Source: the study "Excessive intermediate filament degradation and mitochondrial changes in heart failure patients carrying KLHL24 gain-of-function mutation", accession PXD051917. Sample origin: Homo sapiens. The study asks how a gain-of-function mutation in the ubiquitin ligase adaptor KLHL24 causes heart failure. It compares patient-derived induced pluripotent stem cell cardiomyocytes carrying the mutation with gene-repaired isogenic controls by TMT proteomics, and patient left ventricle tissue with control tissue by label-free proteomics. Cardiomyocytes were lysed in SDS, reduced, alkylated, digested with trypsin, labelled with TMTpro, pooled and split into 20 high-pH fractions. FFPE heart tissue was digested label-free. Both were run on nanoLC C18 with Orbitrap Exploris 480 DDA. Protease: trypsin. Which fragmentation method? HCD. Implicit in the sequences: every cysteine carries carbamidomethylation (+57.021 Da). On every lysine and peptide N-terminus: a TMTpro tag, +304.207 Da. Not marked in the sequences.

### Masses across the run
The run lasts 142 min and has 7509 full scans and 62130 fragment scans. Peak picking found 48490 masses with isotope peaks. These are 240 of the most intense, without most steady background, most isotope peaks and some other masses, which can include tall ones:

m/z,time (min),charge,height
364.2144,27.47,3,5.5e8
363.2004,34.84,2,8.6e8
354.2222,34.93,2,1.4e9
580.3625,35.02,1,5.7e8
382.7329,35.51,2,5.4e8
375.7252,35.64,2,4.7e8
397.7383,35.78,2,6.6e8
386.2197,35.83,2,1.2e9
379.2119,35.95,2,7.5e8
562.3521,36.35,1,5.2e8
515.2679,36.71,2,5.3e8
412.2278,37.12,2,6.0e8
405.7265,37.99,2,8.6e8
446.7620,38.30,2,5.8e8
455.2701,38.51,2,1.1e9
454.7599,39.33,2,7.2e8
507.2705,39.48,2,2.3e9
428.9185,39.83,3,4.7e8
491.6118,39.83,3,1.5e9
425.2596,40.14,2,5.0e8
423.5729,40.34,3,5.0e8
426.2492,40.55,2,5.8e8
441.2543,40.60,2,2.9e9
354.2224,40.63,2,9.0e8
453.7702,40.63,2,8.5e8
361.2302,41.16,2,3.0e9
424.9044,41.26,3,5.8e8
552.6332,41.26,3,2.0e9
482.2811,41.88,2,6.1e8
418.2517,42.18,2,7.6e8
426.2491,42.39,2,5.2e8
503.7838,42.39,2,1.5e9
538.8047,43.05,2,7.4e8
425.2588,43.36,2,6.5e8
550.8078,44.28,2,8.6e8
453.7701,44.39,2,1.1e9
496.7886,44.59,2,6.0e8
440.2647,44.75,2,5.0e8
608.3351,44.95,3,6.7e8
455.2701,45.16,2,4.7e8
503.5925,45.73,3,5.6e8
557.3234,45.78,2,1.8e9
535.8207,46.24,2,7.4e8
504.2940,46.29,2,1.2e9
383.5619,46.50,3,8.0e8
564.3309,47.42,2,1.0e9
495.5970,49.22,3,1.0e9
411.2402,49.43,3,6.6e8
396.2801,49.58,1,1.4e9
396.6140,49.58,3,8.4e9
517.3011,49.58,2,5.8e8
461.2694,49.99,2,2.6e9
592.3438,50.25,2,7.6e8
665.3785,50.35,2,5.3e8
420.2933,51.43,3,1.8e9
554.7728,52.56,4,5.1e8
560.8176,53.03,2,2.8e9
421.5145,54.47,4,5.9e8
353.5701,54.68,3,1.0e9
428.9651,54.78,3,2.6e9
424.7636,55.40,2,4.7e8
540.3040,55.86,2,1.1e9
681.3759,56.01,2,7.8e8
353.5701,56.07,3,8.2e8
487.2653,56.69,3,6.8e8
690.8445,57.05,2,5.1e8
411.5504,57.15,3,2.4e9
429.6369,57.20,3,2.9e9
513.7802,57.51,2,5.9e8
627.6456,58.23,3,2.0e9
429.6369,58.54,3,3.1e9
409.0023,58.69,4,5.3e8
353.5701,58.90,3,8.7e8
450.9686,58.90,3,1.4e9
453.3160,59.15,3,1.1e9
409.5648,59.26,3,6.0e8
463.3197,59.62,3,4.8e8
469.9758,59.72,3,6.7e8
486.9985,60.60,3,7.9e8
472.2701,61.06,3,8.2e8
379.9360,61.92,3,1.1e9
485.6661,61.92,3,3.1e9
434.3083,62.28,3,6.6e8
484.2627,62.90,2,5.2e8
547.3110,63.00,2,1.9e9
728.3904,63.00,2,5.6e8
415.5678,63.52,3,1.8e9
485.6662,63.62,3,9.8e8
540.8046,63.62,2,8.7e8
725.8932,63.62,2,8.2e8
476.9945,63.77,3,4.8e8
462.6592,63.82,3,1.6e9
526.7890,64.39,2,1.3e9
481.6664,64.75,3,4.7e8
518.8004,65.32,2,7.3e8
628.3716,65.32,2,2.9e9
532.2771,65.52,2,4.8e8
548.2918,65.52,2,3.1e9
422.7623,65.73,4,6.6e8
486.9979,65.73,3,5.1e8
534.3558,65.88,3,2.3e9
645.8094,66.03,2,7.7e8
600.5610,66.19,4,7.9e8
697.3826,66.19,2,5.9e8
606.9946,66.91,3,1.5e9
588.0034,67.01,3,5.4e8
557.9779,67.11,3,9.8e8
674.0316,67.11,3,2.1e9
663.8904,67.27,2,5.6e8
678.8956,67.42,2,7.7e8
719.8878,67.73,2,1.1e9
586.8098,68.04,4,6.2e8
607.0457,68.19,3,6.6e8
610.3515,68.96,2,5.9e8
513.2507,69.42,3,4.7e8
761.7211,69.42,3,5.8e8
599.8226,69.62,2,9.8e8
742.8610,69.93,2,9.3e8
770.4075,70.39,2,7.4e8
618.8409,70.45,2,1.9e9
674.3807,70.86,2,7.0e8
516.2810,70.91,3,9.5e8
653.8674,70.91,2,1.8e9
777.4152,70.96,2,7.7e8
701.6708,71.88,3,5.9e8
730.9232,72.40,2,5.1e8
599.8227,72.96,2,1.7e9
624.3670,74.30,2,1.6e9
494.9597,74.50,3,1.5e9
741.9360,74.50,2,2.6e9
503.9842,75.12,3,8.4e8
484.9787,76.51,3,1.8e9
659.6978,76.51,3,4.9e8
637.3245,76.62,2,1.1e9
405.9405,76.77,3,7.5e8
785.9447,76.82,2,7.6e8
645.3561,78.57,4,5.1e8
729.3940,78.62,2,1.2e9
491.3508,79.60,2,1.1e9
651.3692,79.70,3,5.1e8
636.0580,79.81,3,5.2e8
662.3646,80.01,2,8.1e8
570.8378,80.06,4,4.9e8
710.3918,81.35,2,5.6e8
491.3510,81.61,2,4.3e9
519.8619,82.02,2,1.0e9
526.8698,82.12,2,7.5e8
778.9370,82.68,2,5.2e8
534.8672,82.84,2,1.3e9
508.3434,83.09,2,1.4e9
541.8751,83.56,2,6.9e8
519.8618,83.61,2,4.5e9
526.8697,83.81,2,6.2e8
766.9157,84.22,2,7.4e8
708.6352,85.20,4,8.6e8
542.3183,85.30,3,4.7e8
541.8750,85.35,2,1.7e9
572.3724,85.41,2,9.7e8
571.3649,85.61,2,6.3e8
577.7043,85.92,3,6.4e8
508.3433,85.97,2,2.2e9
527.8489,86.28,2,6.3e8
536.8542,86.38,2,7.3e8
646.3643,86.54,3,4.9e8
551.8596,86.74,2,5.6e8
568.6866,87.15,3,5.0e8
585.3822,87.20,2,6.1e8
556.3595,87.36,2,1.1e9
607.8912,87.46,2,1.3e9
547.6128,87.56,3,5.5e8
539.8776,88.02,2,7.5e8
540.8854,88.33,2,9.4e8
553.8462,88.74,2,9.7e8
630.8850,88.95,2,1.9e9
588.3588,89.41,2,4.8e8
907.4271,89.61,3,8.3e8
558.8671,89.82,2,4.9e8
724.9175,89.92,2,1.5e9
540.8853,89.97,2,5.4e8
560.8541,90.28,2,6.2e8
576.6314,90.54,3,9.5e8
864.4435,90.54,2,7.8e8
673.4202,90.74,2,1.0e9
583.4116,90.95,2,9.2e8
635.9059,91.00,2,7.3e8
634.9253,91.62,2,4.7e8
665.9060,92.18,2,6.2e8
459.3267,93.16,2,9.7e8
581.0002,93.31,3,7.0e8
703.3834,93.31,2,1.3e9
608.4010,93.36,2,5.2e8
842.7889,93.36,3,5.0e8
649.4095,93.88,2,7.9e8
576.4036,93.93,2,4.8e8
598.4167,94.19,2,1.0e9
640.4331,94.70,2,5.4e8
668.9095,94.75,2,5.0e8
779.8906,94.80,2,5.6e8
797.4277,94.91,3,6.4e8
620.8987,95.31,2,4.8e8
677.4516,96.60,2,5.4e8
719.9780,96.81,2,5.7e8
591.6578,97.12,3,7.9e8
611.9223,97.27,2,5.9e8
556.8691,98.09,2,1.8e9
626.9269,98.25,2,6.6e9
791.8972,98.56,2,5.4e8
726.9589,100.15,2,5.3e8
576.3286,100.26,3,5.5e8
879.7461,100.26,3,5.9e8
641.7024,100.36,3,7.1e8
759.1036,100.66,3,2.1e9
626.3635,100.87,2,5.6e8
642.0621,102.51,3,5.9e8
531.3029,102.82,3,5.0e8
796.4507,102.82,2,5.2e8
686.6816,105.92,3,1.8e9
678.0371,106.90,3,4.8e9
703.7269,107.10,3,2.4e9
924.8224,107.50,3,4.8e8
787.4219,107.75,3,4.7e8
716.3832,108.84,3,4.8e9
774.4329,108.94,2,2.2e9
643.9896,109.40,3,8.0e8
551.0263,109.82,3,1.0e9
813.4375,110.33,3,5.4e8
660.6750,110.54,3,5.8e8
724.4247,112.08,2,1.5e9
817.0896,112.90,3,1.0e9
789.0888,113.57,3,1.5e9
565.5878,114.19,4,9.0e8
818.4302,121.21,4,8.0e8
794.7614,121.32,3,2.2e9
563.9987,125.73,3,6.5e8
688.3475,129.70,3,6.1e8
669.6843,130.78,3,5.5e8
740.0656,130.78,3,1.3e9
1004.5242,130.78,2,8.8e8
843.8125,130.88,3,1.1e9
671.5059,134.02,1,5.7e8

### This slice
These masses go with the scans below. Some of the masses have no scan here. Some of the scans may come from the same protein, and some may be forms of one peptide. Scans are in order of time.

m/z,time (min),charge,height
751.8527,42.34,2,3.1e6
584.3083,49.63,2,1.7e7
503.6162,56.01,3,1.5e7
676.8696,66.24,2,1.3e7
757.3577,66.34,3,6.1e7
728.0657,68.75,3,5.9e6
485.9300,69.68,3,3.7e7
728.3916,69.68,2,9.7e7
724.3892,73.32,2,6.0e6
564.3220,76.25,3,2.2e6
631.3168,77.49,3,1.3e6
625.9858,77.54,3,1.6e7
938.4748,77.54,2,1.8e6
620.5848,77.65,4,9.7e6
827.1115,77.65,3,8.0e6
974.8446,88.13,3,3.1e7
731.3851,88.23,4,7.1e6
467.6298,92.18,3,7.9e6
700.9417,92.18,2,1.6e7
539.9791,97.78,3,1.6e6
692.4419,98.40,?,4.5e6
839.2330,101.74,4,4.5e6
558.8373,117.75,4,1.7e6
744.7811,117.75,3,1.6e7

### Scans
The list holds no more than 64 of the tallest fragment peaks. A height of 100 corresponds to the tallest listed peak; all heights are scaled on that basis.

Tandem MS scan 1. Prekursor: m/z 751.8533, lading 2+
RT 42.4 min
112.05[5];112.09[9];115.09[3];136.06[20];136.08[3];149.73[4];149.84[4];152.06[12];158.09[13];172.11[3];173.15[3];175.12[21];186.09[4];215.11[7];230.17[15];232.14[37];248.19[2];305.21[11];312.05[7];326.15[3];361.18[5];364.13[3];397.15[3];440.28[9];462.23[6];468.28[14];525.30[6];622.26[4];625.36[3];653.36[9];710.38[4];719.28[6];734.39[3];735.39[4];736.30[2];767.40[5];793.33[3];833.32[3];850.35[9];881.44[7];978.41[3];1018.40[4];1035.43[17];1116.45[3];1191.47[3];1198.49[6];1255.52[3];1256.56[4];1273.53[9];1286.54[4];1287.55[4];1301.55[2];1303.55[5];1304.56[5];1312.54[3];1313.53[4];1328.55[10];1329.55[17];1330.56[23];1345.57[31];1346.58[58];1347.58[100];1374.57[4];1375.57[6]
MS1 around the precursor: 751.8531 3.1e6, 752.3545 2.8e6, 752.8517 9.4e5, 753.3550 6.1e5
Candidate: YGQGGNCTEGR [99%]
Annotated peaks:
232.14,y2
175.12,y1
1035.43,y10
468.28,b1
158.09,y1-17
305.21,tag ion
850.35,y8
112.09,imm R-17
440.28,a1
653.36,b3
215.11,y2-17
881.44,b6
462.23,y4
525.30,b2
719.28,y6-17
361.18,y3
767.40,b5
622.26,y5
710.38,b4
1018.40,y10-17
793.33,y7
136.08,imm Y
833.32,y8-17
978.41,y9
625.36,a3
736.30,y6

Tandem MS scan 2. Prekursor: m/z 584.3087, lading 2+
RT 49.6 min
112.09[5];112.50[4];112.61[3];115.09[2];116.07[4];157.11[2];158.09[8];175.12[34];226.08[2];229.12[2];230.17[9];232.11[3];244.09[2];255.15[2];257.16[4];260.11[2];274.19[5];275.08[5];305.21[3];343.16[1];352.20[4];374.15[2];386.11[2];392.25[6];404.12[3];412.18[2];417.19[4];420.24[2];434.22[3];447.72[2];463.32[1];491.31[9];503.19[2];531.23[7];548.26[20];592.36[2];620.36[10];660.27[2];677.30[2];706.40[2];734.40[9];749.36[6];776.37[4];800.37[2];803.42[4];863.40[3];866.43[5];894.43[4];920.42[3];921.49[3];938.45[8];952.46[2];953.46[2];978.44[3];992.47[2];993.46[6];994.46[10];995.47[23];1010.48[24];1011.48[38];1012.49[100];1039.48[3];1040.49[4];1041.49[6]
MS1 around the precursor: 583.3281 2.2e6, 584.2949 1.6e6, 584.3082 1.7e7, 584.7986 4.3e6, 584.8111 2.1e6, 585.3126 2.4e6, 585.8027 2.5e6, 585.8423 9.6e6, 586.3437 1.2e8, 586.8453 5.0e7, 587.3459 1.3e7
Candidate: SVENCVR [99%]
Annotated peaks:
175.12,y1
548.26,y4
620.36,b3
734.40,b4
491.31,b2
158.09,y1-17
531.23,y4-17
392.25,b1
274.19,y2
112.09,imm R-17
866.43,a5
417.19,y3-17
894.43,b5
257.16,y2-17
776.37,y6
434.22,y3
305.21,tag ion
404.12,internal ENC
677.30,y5
386.11,internal ENC-18
157.11,y1-18
592.36,a3
706.40,a4
660.27,y5-17
374.15,internal NCV
503.19,internal VENC
343.16,internal VEN
463.32,a2

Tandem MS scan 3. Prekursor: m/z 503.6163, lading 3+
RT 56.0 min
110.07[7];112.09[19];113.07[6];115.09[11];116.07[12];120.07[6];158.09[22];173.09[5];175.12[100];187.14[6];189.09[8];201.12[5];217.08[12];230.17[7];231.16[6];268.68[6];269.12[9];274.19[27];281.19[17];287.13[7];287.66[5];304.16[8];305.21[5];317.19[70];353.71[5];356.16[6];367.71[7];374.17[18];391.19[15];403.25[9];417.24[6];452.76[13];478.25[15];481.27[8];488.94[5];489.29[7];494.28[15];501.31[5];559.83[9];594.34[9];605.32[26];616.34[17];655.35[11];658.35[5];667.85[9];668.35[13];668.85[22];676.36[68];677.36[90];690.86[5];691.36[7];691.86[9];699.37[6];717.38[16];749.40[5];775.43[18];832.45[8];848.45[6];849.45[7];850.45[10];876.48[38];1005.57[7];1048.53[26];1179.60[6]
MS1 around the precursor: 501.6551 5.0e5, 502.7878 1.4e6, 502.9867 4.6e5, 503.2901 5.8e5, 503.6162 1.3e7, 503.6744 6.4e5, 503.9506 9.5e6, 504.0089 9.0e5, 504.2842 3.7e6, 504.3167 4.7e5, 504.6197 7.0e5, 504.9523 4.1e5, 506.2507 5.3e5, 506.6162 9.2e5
Candidate: RGDTVATLSER [99%]
Annotated peaks:
175.12,y1
317.19,b3^2+
676.36,y6
876.48,y8
1048.53,y10
605.32,y5
158.09,y1-17
112.09,imm R-17
775.43,y7
374.17,y3-17
616.34,b3-17
717.38,b4-17
494.28,b7-18^2+
391.19,y3
452.76,b6^2+
217.08,internal DT
559.83,b8^2+
594.34,b9-18^2+
304.16,y2
189.09,internal DT-28
1005.57,b7
367.71,b4^2+
287.13,y2-17
417.24,b5^2+
231.16,b1^2+
501.31,b2-17
173.09,internal AT
201.12,internal TV
658.35,y6-18
305.21,tag ion

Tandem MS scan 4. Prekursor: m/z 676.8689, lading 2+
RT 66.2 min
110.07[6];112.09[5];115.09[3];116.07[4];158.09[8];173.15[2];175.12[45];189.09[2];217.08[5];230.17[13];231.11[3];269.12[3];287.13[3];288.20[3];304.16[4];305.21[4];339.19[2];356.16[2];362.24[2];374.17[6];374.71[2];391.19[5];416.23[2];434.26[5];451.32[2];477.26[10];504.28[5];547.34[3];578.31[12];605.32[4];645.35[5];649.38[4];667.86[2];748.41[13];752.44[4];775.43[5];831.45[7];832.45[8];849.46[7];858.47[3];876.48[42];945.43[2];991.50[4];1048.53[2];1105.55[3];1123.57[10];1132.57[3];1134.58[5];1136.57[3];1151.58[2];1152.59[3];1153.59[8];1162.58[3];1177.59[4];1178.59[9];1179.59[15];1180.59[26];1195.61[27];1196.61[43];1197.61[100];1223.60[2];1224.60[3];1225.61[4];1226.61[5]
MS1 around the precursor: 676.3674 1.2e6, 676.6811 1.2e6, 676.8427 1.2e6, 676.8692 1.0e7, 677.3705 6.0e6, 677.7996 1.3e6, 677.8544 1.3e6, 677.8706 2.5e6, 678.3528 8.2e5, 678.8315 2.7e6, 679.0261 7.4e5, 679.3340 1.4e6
Against scan 3, this peptide measures about 156.10 Da lighter. The peaks in common include scan 3's y1, y2, y3, y5, y7 and y8. Shifted by that mass: that scan's b7 to 849.46 (b6 here).
Candidate: GDTVATLSER [99%]
Annotated peaks:
175.12,y1
876.48,y8
748.41,b5
578.31,b3
477.26,b2
158.09,y1-17
832.45,b6-18 isotope
831.45,b6-18
849.46,b6
374.17,y3-17
112.09,imm R-17
775.43,y7
504.28,y4
391.19,y3
305.21,tag ion
304.16,y2
605.32,y5
991.50,y9
858.47,y8-18
287.13,y2-17
362.24,b1
667.86,precursor-18^2+

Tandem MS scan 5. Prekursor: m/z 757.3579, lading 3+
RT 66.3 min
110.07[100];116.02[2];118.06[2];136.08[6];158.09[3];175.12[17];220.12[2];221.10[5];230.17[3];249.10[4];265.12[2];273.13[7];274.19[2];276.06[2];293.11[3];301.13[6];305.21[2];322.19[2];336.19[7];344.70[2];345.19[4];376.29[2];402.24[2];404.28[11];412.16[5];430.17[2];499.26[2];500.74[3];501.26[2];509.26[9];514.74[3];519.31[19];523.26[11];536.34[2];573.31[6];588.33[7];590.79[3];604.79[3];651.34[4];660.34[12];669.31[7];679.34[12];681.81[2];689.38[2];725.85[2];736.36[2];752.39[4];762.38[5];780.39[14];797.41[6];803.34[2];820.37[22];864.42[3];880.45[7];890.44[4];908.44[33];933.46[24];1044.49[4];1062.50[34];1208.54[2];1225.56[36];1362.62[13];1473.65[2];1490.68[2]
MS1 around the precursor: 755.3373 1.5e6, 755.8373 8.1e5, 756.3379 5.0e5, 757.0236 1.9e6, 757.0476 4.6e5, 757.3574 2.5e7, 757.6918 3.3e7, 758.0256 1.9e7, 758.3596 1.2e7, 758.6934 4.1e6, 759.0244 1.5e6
Candidate: VDCTQHYELCSGNQVR [99%]
Annotated peaks:
110.07,imm H
1225.56,y10
1062.50,y9
908.44,b5
933.46,y8
820.37,y7
519.31,b2
175.12,y1
780.39,b4
1362.62,y11
679.34,b3
660.34,y6
523.26,b6^2+
404.28,b1
880.45,a5
669.31,b8^2+
273.13,internal HY-28
301.13,internal HY
136.08,imm Y
573.31,y5
762.38,b4-18
412.16,internal HYE-18
1044.49,y9-18
752.39,a4
890.44,b5-18
651.34,a3
604.79,b7^2+
293.11,internal YE
158.09,y1-17
514.74,b6-17^2+
376.29,a1
274.19,y2
725.85,b9^2+
803.34,y7-17
681.81,y11^2+
499.26,y4-17
1490.68,y12
430.17,internal HYE
1208.54,y10-17
305.21,tag ion
402.24,y3
276.06,internal DC
265.12,internal YE-28
1473.65,y12-17

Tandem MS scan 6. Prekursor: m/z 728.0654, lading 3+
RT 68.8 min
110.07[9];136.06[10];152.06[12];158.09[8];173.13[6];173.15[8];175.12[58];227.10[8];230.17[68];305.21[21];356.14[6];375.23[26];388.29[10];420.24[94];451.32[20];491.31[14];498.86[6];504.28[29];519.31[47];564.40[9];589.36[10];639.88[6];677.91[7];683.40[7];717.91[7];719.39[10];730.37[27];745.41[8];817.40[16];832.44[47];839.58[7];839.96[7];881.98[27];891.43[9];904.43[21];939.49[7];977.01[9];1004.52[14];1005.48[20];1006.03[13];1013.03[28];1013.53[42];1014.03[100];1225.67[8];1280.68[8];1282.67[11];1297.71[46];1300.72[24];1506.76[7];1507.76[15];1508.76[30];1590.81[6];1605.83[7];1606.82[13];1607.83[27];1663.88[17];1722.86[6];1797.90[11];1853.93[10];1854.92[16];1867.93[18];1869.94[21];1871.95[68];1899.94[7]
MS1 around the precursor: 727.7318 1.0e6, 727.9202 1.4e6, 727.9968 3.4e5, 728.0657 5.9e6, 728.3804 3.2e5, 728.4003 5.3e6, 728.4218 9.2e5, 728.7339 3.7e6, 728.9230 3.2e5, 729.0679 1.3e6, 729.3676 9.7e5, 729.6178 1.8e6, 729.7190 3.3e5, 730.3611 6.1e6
Candidate: DVPEKTSSPEESIR [99%]
Annotated peaks:
420.24,b1
175.12,y1
832.44,y12^2+
519.31,b2
504.28,y4
881.98,y13^2+
730.37,y6
375.23,y3
305.21,tag ion
904.43,y8
1005.48,y9
1663.88,y12
817.40,y7
491.31,a2
589.36,b5^2+
719.39,y10^2+
158.09,y1-17
745.41,b4
227.10,internal PE
717.91,b8-18^2+
683.40,b7^2+
839.96,b10^2+
639.88,b6^2+
356.14,internal PEE

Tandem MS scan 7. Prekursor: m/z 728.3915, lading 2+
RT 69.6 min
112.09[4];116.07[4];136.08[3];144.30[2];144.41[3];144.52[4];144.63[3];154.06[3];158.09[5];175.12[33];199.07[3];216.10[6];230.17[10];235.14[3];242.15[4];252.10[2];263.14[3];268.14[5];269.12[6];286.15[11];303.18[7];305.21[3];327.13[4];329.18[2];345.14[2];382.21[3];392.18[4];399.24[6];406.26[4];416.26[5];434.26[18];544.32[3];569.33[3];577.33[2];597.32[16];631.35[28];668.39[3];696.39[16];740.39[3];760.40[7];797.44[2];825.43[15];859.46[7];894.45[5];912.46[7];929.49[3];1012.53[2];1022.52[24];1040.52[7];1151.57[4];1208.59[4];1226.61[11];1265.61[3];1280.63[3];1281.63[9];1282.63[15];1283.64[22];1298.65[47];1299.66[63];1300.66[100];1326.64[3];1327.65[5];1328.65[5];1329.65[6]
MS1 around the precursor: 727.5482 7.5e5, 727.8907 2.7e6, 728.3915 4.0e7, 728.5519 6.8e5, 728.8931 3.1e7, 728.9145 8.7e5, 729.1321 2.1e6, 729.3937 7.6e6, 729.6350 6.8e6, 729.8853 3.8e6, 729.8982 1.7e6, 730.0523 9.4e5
Candidate: EYVESQLQR [99%]
Annotated peaks:
175.12,y1
631.35,y5
1022.52,y8
434.26,b1
696.39,b3
597.32,b2
825.43,b4
286.15,y2-17
303.18,y2
1040.52,b6
912.46,b5
859.46,y7
760.40,y6
399.24,y3-17
158.09,y1-17
416.26,y3
894.45,b5-18
327.13,internal ESQ-18
392.18,internal YVE
406.26,a1
112.09,imm R-17
136.08,imm Y
305.21,tag ion
569.33,a2
544.32,y4
668.39,a3
345.14,internal ESQ
1012.53,a6
797.44,a4
329.18,internal SQL

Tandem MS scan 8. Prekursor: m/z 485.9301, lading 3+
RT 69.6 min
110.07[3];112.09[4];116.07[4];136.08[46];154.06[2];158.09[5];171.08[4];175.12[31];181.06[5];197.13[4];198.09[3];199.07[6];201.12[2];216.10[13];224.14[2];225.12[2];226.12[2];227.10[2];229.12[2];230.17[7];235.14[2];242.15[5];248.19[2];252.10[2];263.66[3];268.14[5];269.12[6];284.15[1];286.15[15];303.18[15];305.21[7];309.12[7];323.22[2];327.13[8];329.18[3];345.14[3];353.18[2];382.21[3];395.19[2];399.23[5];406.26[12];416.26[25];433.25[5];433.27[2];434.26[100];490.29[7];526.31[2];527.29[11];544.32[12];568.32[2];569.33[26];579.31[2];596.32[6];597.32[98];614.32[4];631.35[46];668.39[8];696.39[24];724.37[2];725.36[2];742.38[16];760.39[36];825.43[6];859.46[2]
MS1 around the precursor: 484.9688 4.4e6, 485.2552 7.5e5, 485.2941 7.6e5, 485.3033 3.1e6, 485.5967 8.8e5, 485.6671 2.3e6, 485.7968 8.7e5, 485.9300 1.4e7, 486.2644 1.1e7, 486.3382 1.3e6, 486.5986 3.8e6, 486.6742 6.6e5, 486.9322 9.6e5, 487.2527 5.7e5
The same neutral mass as scan 7, at another charge and at about the same time. Recurring here: scan 7's b4, y1, y2, y3, y4, y5, y6 and y7.
Candidate: EYVESQLQR [99%]
Annotated peaks:
434.26,b1
597.32,b2
136.08,imm Y
631.35,y5
760.39,y6
175.12,y1
569.33,a2
416.26,y3
696.39,b3
742.38,y6-18
303.18,y2
286.15,y2-17
216.10,internal SQ
544.32,y4
406.26,a1
527.29,y4-17
668.39,a3
327.13,internal ESQ-18
305.21,tag ion
825.43,b4
399.23,y3-17
242.15,internal QL
158.09,y1-17
112.09,imm R-17
614.32,y5-17
198.09,internal SQ-18
345.14,internal ESQ
329.18,internal SQL
229.12,internal VE
859.46,y7
201.12,internal VE-28
579.31,b2-18
526.31,y4-18

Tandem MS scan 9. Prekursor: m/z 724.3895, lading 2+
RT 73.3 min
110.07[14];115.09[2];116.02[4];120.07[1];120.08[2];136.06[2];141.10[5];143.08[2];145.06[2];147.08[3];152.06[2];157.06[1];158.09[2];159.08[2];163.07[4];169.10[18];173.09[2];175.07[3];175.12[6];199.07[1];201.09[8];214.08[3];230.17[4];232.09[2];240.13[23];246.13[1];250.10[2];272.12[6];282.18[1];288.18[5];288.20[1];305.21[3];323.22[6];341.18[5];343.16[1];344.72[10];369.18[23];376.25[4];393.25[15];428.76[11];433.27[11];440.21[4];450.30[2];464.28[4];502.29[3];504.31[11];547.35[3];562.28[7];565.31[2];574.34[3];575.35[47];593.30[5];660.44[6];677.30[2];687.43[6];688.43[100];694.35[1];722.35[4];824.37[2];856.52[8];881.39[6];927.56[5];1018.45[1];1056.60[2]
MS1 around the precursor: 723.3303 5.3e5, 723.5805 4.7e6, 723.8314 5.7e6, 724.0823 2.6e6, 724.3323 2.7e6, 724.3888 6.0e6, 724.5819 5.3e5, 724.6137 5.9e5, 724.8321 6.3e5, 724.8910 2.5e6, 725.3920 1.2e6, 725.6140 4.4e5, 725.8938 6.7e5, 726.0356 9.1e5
Candidate: QAALPAAEAASSG [99%]
Annotated peaks:
688.43,b4
575.35,b3
369.18,internal PAAE
240.13,internal PAA
169.10,internal PA
433.27,b1
504.31,b2
201.09,internal AE
856.52,b6
660.44,a4
272.12,internal AAE
141.10,internal PA-28
927.56,b7
440.21,internal PAAEA
163.07,y2
547.35,a3
175.07,internal SS
305.21,tag ion
147.08,internal SS-28
145.06,y2-18
143.08,internal AA
1056.60,b8
173.09,internal AE-28
250.10,y3
232.09,y3-18
159.08,internal AS
115.09,internal AA-28
282.18,internal ALP
157.06,internal SS-18
343.16,internal AAEA

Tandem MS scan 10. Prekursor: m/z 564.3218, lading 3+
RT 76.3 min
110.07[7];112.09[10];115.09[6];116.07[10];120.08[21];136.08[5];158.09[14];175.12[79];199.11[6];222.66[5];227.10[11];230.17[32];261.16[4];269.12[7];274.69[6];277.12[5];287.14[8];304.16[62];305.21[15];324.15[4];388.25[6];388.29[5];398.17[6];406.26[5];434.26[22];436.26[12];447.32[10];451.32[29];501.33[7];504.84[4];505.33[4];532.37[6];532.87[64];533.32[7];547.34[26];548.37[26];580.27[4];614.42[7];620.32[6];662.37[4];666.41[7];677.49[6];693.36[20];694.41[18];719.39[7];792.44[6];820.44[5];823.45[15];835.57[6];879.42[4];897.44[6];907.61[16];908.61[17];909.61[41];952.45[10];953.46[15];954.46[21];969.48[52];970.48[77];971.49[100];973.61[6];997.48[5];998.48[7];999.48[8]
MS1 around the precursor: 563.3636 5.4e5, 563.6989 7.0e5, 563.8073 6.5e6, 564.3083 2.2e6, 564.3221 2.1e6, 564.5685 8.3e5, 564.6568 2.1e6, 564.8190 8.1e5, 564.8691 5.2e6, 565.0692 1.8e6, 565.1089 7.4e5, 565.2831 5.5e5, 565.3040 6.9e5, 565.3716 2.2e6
Candidate: LDEGTPPEPK [90%]
Annotated peaks:
451.32,y1
548.37,y2
305.21,tag ion
436.26,y5^2+
719.39,b4
533.32,b2
274.69,y2^2+
792.44,a5
820.44,b5
505.33,a2
662.37,b3

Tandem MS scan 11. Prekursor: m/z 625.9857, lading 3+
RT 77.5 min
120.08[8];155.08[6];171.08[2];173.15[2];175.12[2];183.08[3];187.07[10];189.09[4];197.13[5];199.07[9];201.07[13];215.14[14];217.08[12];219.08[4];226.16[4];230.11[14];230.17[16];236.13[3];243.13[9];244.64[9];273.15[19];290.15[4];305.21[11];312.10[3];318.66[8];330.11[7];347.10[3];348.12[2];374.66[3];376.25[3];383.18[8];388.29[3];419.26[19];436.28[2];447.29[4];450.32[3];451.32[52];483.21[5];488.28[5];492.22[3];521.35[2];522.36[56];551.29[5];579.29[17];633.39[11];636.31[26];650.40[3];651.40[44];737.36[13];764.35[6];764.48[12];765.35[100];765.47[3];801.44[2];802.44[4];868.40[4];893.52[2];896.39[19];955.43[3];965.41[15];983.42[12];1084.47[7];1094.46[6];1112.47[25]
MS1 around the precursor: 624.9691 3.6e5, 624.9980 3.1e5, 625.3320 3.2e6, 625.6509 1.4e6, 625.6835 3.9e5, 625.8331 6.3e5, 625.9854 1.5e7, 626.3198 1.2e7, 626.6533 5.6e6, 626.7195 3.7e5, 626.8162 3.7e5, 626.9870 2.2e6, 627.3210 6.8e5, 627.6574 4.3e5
Candidate: NCGEMSEIEAK [99%]
Annotated peaks:
765.35,b4
522.36,y2
451.32,y1
651.40,y3
636.31,b3
1112.47,b7
419.26,b1
896.39,b5
579.29,b2
965.41,b6-18
215.14,internal EI-28
737.36,a4
201.07,internal MS-18
217.08,internal SE
983.42,b6
764.48,y4
305.21,tag ion
633.39,y3-18
187.07,internal GE
243.13,internal EI
199.07,internal SE-18
1084.47,a7
330.11,internal EMS-18
1094.46,b7-18
551.29,a2
868.40,a5
226.16,y1^2+
189.09,internal SE-28
219.08,internal MS
347.10,internal CGE
955.43,a6
893.52,y5
348.12,internal EMS

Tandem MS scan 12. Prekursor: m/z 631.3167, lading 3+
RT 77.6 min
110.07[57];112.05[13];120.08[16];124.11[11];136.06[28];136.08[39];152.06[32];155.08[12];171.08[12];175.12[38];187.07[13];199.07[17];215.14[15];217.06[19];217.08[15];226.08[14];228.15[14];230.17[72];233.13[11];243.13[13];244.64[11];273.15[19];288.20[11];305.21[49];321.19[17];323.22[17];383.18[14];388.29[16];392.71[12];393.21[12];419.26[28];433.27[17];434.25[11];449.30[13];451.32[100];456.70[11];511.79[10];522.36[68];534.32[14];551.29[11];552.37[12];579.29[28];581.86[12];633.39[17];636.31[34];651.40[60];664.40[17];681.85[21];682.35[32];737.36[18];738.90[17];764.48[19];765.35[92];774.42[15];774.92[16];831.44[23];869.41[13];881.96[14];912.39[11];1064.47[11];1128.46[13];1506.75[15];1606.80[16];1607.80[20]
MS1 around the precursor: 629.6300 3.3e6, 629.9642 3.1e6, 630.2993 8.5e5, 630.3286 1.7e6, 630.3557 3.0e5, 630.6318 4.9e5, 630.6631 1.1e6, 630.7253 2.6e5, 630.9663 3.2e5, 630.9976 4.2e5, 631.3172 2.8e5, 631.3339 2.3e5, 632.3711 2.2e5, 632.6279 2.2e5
Relative to scan 11, this peptide measures about 15.99 Da heavier. Shared peaks include that scan's b1, b2, b3, b4, y1, y2, y3 and y4. Shifted by that mass: scan 11's b5 to 912.39, b7 to 1128.46.
Candidate: NCGEM(ox)SEIEAK [99%]
Annotated peaks:
451.32,y1
765.35,b4
522.36,y2
651.40,y3
305.21,tag ion
636.31,b3
419.26,b1
579.29,b2
764.48,y4
737.36,a4
633.39,y3-18
1128.46,b7
912.39,b5
1064.47,b7-64

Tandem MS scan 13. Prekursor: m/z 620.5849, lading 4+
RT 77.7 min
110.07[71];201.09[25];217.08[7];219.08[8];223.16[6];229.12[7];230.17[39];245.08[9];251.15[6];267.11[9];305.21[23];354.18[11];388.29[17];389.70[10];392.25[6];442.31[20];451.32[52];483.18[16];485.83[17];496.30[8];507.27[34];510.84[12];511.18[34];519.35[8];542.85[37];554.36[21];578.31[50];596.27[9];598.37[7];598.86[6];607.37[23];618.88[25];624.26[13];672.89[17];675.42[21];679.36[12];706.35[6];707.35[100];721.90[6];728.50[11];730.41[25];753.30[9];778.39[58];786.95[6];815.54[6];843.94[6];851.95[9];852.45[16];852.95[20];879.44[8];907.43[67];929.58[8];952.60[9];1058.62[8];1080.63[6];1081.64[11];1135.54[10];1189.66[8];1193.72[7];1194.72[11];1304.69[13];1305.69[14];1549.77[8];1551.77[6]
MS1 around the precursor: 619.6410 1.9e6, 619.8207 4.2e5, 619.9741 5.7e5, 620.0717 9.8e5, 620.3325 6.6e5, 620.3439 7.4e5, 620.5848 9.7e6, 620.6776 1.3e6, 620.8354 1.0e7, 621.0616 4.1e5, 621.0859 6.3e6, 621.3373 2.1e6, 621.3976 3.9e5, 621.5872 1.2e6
Candidate: SDAEAEIDMENSKK [99%]
Annotated peaks:
707.35,b4
907.43,b6
778.39,b5
451.32,y1
578.31,b3
542.85,y4^2+
507.27,b2
201.09,internal AE
730.41,y7^2+
607.37,y5^2+
305.21,tag ion
442.31,y2^2+
485.83,y3^2+
672.89,y6^2+
679.36,a4
1135.54,b8
879.44,a6
229.12,internal ID
598.37,y5-18^2+
392.25,b1
598.86,y5-17^2+
721.90,y7-17^2+
786.95,y8^2+

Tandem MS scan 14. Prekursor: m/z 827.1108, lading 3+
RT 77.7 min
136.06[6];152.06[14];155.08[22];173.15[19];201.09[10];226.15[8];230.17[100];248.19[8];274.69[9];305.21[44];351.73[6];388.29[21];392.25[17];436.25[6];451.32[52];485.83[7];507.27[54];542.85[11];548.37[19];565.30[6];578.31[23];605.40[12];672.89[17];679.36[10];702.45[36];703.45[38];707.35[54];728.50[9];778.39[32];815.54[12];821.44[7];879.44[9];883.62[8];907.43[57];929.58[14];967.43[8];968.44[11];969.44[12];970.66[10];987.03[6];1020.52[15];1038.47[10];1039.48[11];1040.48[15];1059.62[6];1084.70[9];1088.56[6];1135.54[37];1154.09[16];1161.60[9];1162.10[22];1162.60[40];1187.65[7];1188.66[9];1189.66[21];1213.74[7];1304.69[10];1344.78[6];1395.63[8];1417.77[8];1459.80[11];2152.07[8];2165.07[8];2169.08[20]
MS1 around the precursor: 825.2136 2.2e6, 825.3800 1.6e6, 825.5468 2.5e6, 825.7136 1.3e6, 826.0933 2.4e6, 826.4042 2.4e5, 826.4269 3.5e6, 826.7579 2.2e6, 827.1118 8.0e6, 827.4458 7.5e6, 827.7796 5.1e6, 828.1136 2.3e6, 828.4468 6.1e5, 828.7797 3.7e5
Same neutral mass as scan 13, in a different charge state and at about the same time. Recurring here: that scan's b4, b5, b6, b8, y1, y3^2+, y4^2+ and y6^2+.
Candidate: SDAEAEIDMENSKK [99%]
Annotated peaks:
907.43,b6
507.27,b2
707.35,b4
451.32,y1
305.21,tag ion
1135.54,b8
778.39,b5
578.31,b3
392.25,b1
672.89,y6^2+
1020.52,b7
542.85,y4^2+
1459.80,y7
970.66,y3
679.36,a4
879.44,a6
1084.70,y4
883.62,y2
1395.63,b10
1213.74,y5
821.44,precursor-17^3+
485.83,y3^2+
987.03,y12^2+
1344.78,y6
Likely also present: MEEESGAPGVPSGNGAPGPK/3 at m/z 826.09, with y2 548.37, b2 565.30, y3 605.40, y4 702.45, b6 967.43, b7 1038.47

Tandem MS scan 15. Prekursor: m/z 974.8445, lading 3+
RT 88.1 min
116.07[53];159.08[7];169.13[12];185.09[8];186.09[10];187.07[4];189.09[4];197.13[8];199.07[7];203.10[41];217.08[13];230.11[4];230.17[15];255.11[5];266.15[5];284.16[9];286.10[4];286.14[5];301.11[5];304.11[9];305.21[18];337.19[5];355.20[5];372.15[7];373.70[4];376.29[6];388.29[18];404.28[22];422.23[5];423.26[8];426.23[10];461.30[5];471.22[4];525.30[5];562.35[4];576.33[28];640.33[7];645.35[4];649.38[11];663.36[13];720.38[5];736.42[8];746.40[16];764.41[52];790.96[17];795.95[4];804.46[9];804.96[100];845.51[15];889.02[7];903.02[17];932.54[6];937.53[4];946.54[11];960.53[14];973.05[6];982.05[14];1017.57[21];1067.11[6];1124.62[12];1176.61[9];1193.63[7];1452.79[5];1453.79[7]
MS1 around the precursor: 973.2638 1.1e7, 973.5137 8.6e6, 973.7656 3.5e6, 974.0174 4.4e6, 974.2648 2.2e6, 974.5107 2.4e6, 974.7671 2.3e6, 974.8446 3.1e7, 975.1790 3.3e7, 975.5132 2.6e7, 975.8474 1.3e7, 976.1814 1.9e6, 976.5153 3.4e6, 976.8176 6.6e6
Candidate: VGDSTPVSEKPVSAAVDANASESP [99%]
Annotated peaks:
804.96,b10^2+
116.07,y1
764.41,b5
203.10,y2
576.33,b3
404.28,b1
1017.57,b15^2+
305.21,tag ion
903.02,b12^2+
746.40,b5-18
845.51,internal PVSEK
982.05,b14^2+
960.53,b7
663.36,b4
217.08,internal SE
169.13,internal PV-28
1124.62,b17^2+
649.38,internal SEK
946.54,b13^2+
186.09,internal AN
426.23,internal PVSAA
284.16,internal PVS
304.11,internal DST
1176.61,b9
197.13,internal PV
185.09,y2-18
736.42,a5
199.07,internal SE-18
372.15,internal DANA
159.08,internal SA
376.29,a1
932.54,a7
973.05,b14-18^2+
1067.11,b16^2+
266.15,internal PVS-18
301.11,internal DAN
355.20,internal PVSA
286.14,internal STP
461.30,b2
525.30,internal PVSAAV
795.95,b10-18^2+
189.09,internal ST
230.11,internal SAA
562.35,internal EK
286.10,internal DST-18
645.35,b4-18
937.53,b13-18^2+
187.07,internal DA

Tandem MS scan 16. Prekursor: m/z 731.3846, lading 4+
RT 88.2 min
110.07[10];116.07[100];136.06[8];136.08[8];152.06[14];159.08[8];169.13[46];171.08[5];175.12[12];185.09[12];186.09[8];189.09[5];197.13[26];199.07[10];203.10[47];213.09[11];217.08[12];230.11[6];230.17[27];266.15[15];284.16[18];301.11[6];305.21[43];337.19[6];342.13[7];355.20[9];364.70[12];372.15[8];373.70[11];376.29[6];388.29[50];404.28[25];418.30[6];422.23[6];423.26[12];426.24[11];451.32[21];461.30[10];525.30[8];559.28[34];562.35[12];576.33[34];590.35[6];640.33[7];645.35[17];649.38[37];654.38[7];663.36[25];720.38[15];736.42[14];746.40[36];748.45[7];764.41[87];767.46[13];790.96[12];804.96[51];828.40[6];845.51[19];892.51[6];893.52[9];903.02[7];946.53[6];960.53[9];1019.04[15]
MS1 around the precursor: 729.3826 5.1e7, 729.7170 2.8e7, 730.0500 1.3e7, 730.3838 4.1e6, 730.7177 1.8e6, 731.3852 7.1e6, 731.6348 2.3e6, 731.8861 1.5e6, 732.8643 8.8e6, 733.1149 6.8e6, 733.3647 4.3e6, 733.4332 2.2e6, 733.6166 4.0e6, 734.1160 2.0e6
Same neutral mass as scan 15, in a different charge state and at about the same time. Shared peaks include scan 15's b4, b5, b7, b10^2+, b12^2+, b13^2+, y1 and y2.
Candidate: VGDSTPVSEKPVSAAVDANASESP [90%]
Annotated peaks:
116.07,y1
764.41,b5
804.96,b10^2+
203.10,y2
169.13,internal PV-28
305.21,tag ion
649.38,internal SEK
746.40,b5-18
576.33,b3
197.13,internal PV
663.36,b4
404.28,b1
845.51,internal PVSEK
284.16,internal PVS
645.35,b4-18
266.15,internal PVS-18
736.42,a5
562.35,internal EK
217.08,internal SE
185.09,y2-18
426.24,internal PVSAA
461.30,b2
199.07,internal SE-18
960.53,b7
355.20,internal PVSA
525.30,internal PVSAAV
159.08,internal SA
186.09,internal AN
372.15,internal DANA
903.02,b12^2+
748.45,internal VSEK
301.11,internal DAN
376.29,a1
230.11,internal SAA
946.53,b13^2+
171.08,internal ST-18
189.09,internal ST

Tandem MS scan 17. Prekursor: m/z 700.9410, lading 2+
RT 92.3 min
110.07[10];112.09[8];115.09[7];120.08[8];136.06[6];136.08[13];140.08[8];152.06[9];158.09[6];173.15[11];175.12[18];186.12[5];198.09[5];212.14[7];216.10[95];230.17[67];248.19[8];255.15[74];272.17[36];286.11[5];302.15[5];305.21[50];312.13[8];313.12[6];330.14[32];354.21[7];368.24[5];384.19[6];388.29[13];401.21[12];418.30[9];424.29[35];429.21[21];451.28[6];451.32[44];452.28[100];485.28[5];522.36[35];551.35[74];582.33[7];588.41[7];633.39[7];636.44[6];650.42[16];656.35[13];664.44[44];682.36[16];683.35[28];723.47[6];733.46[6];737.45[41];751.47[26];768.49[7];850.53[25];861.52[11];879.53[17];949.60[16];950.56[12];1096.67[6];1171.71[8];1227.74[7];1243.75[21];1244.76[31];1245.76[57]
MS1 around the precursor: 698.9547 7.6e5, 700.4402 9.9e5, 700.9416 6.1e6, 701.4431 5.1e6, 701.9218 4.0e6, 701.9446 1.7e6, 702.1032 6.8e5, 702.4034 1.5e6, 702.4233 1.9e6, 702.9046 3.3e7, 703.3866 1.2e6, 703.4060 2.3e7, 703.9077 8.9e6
Candidate: FVLSQAK [99%]
Annotated peaks:
452.28,b1
551.35,b2
305.21,tag ion
664.44,b3
451.32,y1
737.45,y4
522.36,y2
424.29,a1
751.47,b4
850.53,y5
879.53,b5
650.42,y3
949.60,y6
950.56,b6
861.52,b5-18
120.08,imm F
633.39,y3-17
733.46,b4-18
636.44,a3
723.47,a4

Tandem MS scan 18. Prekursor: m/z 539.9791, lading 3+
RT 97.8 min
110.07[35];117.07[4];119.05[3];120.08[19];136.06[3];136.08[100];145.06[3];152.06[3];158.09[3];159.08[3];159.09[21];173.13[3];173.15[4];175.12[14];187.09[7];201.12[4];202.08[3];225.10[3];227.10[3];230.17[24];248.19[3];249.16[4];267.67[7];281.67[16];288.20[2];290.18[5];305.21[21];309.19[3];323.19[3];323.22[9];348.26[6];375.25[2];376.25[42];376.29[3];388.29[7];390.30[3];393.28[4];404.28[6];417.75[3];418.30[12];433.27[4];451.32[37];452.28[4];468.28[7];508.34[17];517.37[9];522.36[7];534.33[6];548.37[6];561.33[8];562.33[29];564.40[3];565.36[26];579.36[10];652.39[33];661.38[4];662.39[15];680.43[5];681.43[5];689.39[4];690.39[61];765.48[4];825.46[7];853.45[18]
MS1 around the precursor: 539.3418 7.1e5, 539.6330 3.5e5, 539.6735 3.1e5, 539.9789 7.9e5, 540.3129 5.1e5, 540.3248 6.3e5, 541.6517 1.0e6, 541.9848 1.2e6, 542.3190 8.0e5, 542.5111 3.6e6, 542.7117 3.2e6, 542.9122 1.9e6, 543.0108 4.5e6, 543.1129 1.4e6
Candidate: AWQYLSGGK [99%]
Annotated peaks:
136.08,imm Y
690.39,b3
376.25,b1
451.32,y1
652.39,y4
562.33,b2
565.36,y3
305.21,tag ion
159.09,imm W
853.45,b4
508.34,y2
662.39,a3
825.46,a4
348.26,a1
534.33,a2
765.48,y5
201.12,internal LS
117.07,internal SG-28
145.06,internal SG
173.13,internal LS-28
202.08,internal SGG

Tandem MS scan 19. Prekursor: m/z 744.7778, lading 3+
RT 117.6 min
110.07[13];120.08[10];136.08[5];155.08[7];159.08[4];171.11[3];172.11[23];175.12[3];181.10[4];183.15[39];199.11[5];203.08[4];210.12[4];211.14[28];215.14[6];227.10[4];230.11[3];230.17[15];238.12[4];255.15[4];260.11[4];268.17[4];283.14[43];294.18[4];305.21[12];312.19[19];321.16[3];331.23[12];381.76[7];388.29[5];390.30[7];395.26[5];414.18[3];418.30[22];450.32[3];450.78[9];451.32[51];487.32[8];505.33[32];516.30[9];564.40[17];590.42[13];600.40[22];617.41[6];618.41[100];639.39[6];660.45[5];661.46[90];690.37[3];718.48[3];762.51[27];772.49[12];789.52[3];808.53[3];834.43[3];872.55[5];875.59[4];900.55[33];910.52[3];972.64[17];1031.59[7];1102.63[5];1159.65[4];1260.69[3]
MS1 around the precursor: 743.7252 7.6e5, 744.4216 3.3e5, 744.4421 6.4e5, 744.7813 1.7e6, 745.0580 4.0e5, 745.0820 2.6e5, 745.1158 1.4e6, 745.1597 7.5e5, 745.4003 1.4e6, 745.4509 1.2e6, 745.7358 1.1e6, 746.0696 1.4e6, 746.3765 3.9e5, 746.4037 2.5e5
Candidate: ISLPGQMAGTPITPLK [99%]
Annotated peaks:
618.41,b3
661.46,y3
451.32,y1
283.14,internal PGQ
183.15,internal LP-28
900.55,b6
505.33,b2
211.14,internal LP
762.51,y4
600.40,b3-18
418.30,b1
312.19,internal TPI
564.40,y2
972.64,y6
590.42,a3
772.49,b5
305.21,tag ion
331.23,y3^2+
487.32,b2-18
1031.59,b7
381.76,y4^2+
390.30,a1
155.08,internal PG
215.14,internal IT
1102.63,b8
872.55,a6
199.11,internal TP
159.08,internal GT
294.18,internal TPI-18
181.10,internal TP-18
875.59,y5
203.08,internal MA
268.17,internal LPG
260.11,internal QM
1159.65,b9
171.11,internal TP-28
230.11,internal AGT
414.18,internal PGQM
1260.69,b10

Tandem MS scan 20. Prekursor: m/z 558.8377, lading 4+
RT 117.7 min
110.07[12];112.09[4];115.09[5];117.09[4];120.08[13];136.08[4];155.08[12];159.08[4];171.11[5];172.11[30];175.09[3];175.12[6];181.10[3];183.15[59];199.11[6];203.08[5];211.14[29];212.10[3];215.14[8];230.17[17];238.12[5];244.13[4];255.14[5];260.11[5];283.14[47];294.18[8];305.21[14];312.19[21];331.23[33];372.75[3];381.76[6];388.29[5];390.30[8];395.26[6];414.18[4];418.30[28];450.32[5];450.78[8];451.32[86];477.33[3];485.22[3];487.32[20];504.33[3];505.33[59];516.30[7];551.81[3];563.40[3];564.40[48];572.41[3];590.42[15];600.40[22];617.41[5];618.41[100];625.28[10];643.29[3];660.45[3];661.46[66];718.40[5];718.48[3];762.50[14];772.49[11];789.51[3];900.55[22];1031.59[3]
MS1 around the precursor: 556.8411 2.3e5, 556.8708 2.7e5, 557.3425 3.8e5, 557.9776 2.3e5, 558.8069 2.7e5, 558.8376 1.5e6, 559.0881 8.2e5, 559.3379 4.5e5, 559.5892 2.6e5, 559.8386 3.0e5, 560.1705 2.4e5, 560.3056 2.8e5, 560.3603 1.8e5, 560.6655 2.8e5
Same neutral mass as scan 19, in a different charge state and at about the same time. Recurring here: scan 19's b6, b7, y1, y2, y3, y3^2+, y4 and y4^2+.
Candidate: ISLPGQMAGTPITPLK [99%]
Annotated peaks:
618.41,b3
451.32,y1
661.46,y3
183.15,internal LP-28
505.33,b2
564.40,y2
283.14,internal PGQ
331.23,y3^2+
211.14,internal LP
418.30,b1
600.40,b3-18
900.55,b6
312.19,internal TPI
487.32,b2-18
590.42,a3
762.50,y4
305.21,tag ion
155.08,internal PG
772.49,b5
294.18,internal TPI-18
390.30,a1
215.14,internal IT
199.11,internal TP
381.76,y4^2+
171.11,internal TP-28
260.11,internal QM
203.08,internal MA
414.18,internal PGQM
159.08,internal GT
485.22,internal PGQMA
181.10,internal TP-18
372.75,y4-18^2+
1031.59,b7
477.33,a2
175.09,internal MA-28

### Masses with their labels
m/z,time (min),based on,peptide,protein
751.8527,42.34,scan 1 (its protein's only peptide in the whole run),YGQGGNCTEGR,SCRN3 (rests on one peptide)
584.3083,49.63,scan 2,SVENCVR,TLN2
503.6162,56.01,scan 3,RGDTVATLSER,GART
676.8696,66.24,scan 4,GDTVATLSER,GART
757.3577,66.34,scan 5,VDCTQHYELCSGNQVR,TXNDC5
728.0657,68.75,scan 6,DVPEKTSSPEESIR,TLN2
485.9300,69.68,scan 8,EYVESQLQR,TXNDC5
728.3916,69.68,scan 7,EYVESQLQR,TXNDC5
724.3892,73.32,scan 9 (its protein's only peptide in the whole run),QAALPAAEAASSG,C19orf25 (rests on one peptide)
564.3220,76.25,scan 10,LDEGTPPEPK,TLN2
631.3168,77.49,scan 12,NCGEM(ox)SEIEAK,TLN2
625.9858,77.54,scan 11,NCGEMSEIEAK,TLN2
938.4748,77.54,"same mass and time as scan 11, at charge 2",NCGEMSEIEAK,TLN2
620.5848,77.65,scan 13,SDAEAEIDMENSKK,TLN2
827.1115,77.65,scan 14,SDAEAEIDMENSKK,TLN2
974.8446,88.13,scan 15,VGDSTPVSEKPVSAAVDANASESP,GORASP2
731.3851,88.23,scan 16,VGDSTPVSEKPVSAAVDANASESP,GORASP2
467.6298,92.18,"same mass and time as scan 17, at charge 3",FVLSQAK,TXNDC5
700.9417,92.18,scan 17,FVLSQAK,TXNDC5
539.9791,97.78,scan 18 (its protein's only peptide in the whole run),AWQYLSGGK,TBC1D10A (rests on one peptide)
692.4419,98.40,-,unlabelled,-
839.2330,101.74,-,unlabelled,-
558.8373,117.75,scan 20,ISLPGQMAGTPITPLK,GORASP2
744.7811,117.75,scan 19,ISLPGQMAGTPITPLK,GORASP2

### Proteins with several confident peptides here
- Scans 2, 6, 10, 11, 12, 13 and 14: 5 peptides of Talin-2 (TLN2, Q9Y4G6). These scans cover residues 288-298, 749-755, 845-858, 1839-1848 and 2165-2178 of its 2542 residues.
- Scans 3 and 4: 2 peptides of Trifunctional purine biosynthetic protein adenosine-3 (GART, P22102). These scans cover residues 965-975 of its 1010 residues.
- Scans 5, 7, 8 and 17: 3 peptides of Thioredoxin domain-containing protein 5 (TXNDC5, Q8NBS9). These scans cover residues 245-260, 288-296 and 423-429 of its 432 residues.
- Scans 15, 16, 19 and 20: 2 peptides of Golgi reassembly-stacking protein 2 (GORASP2, Q9H8Y8). These scans cover residues 213-228 and 429-452 of its 452 residues.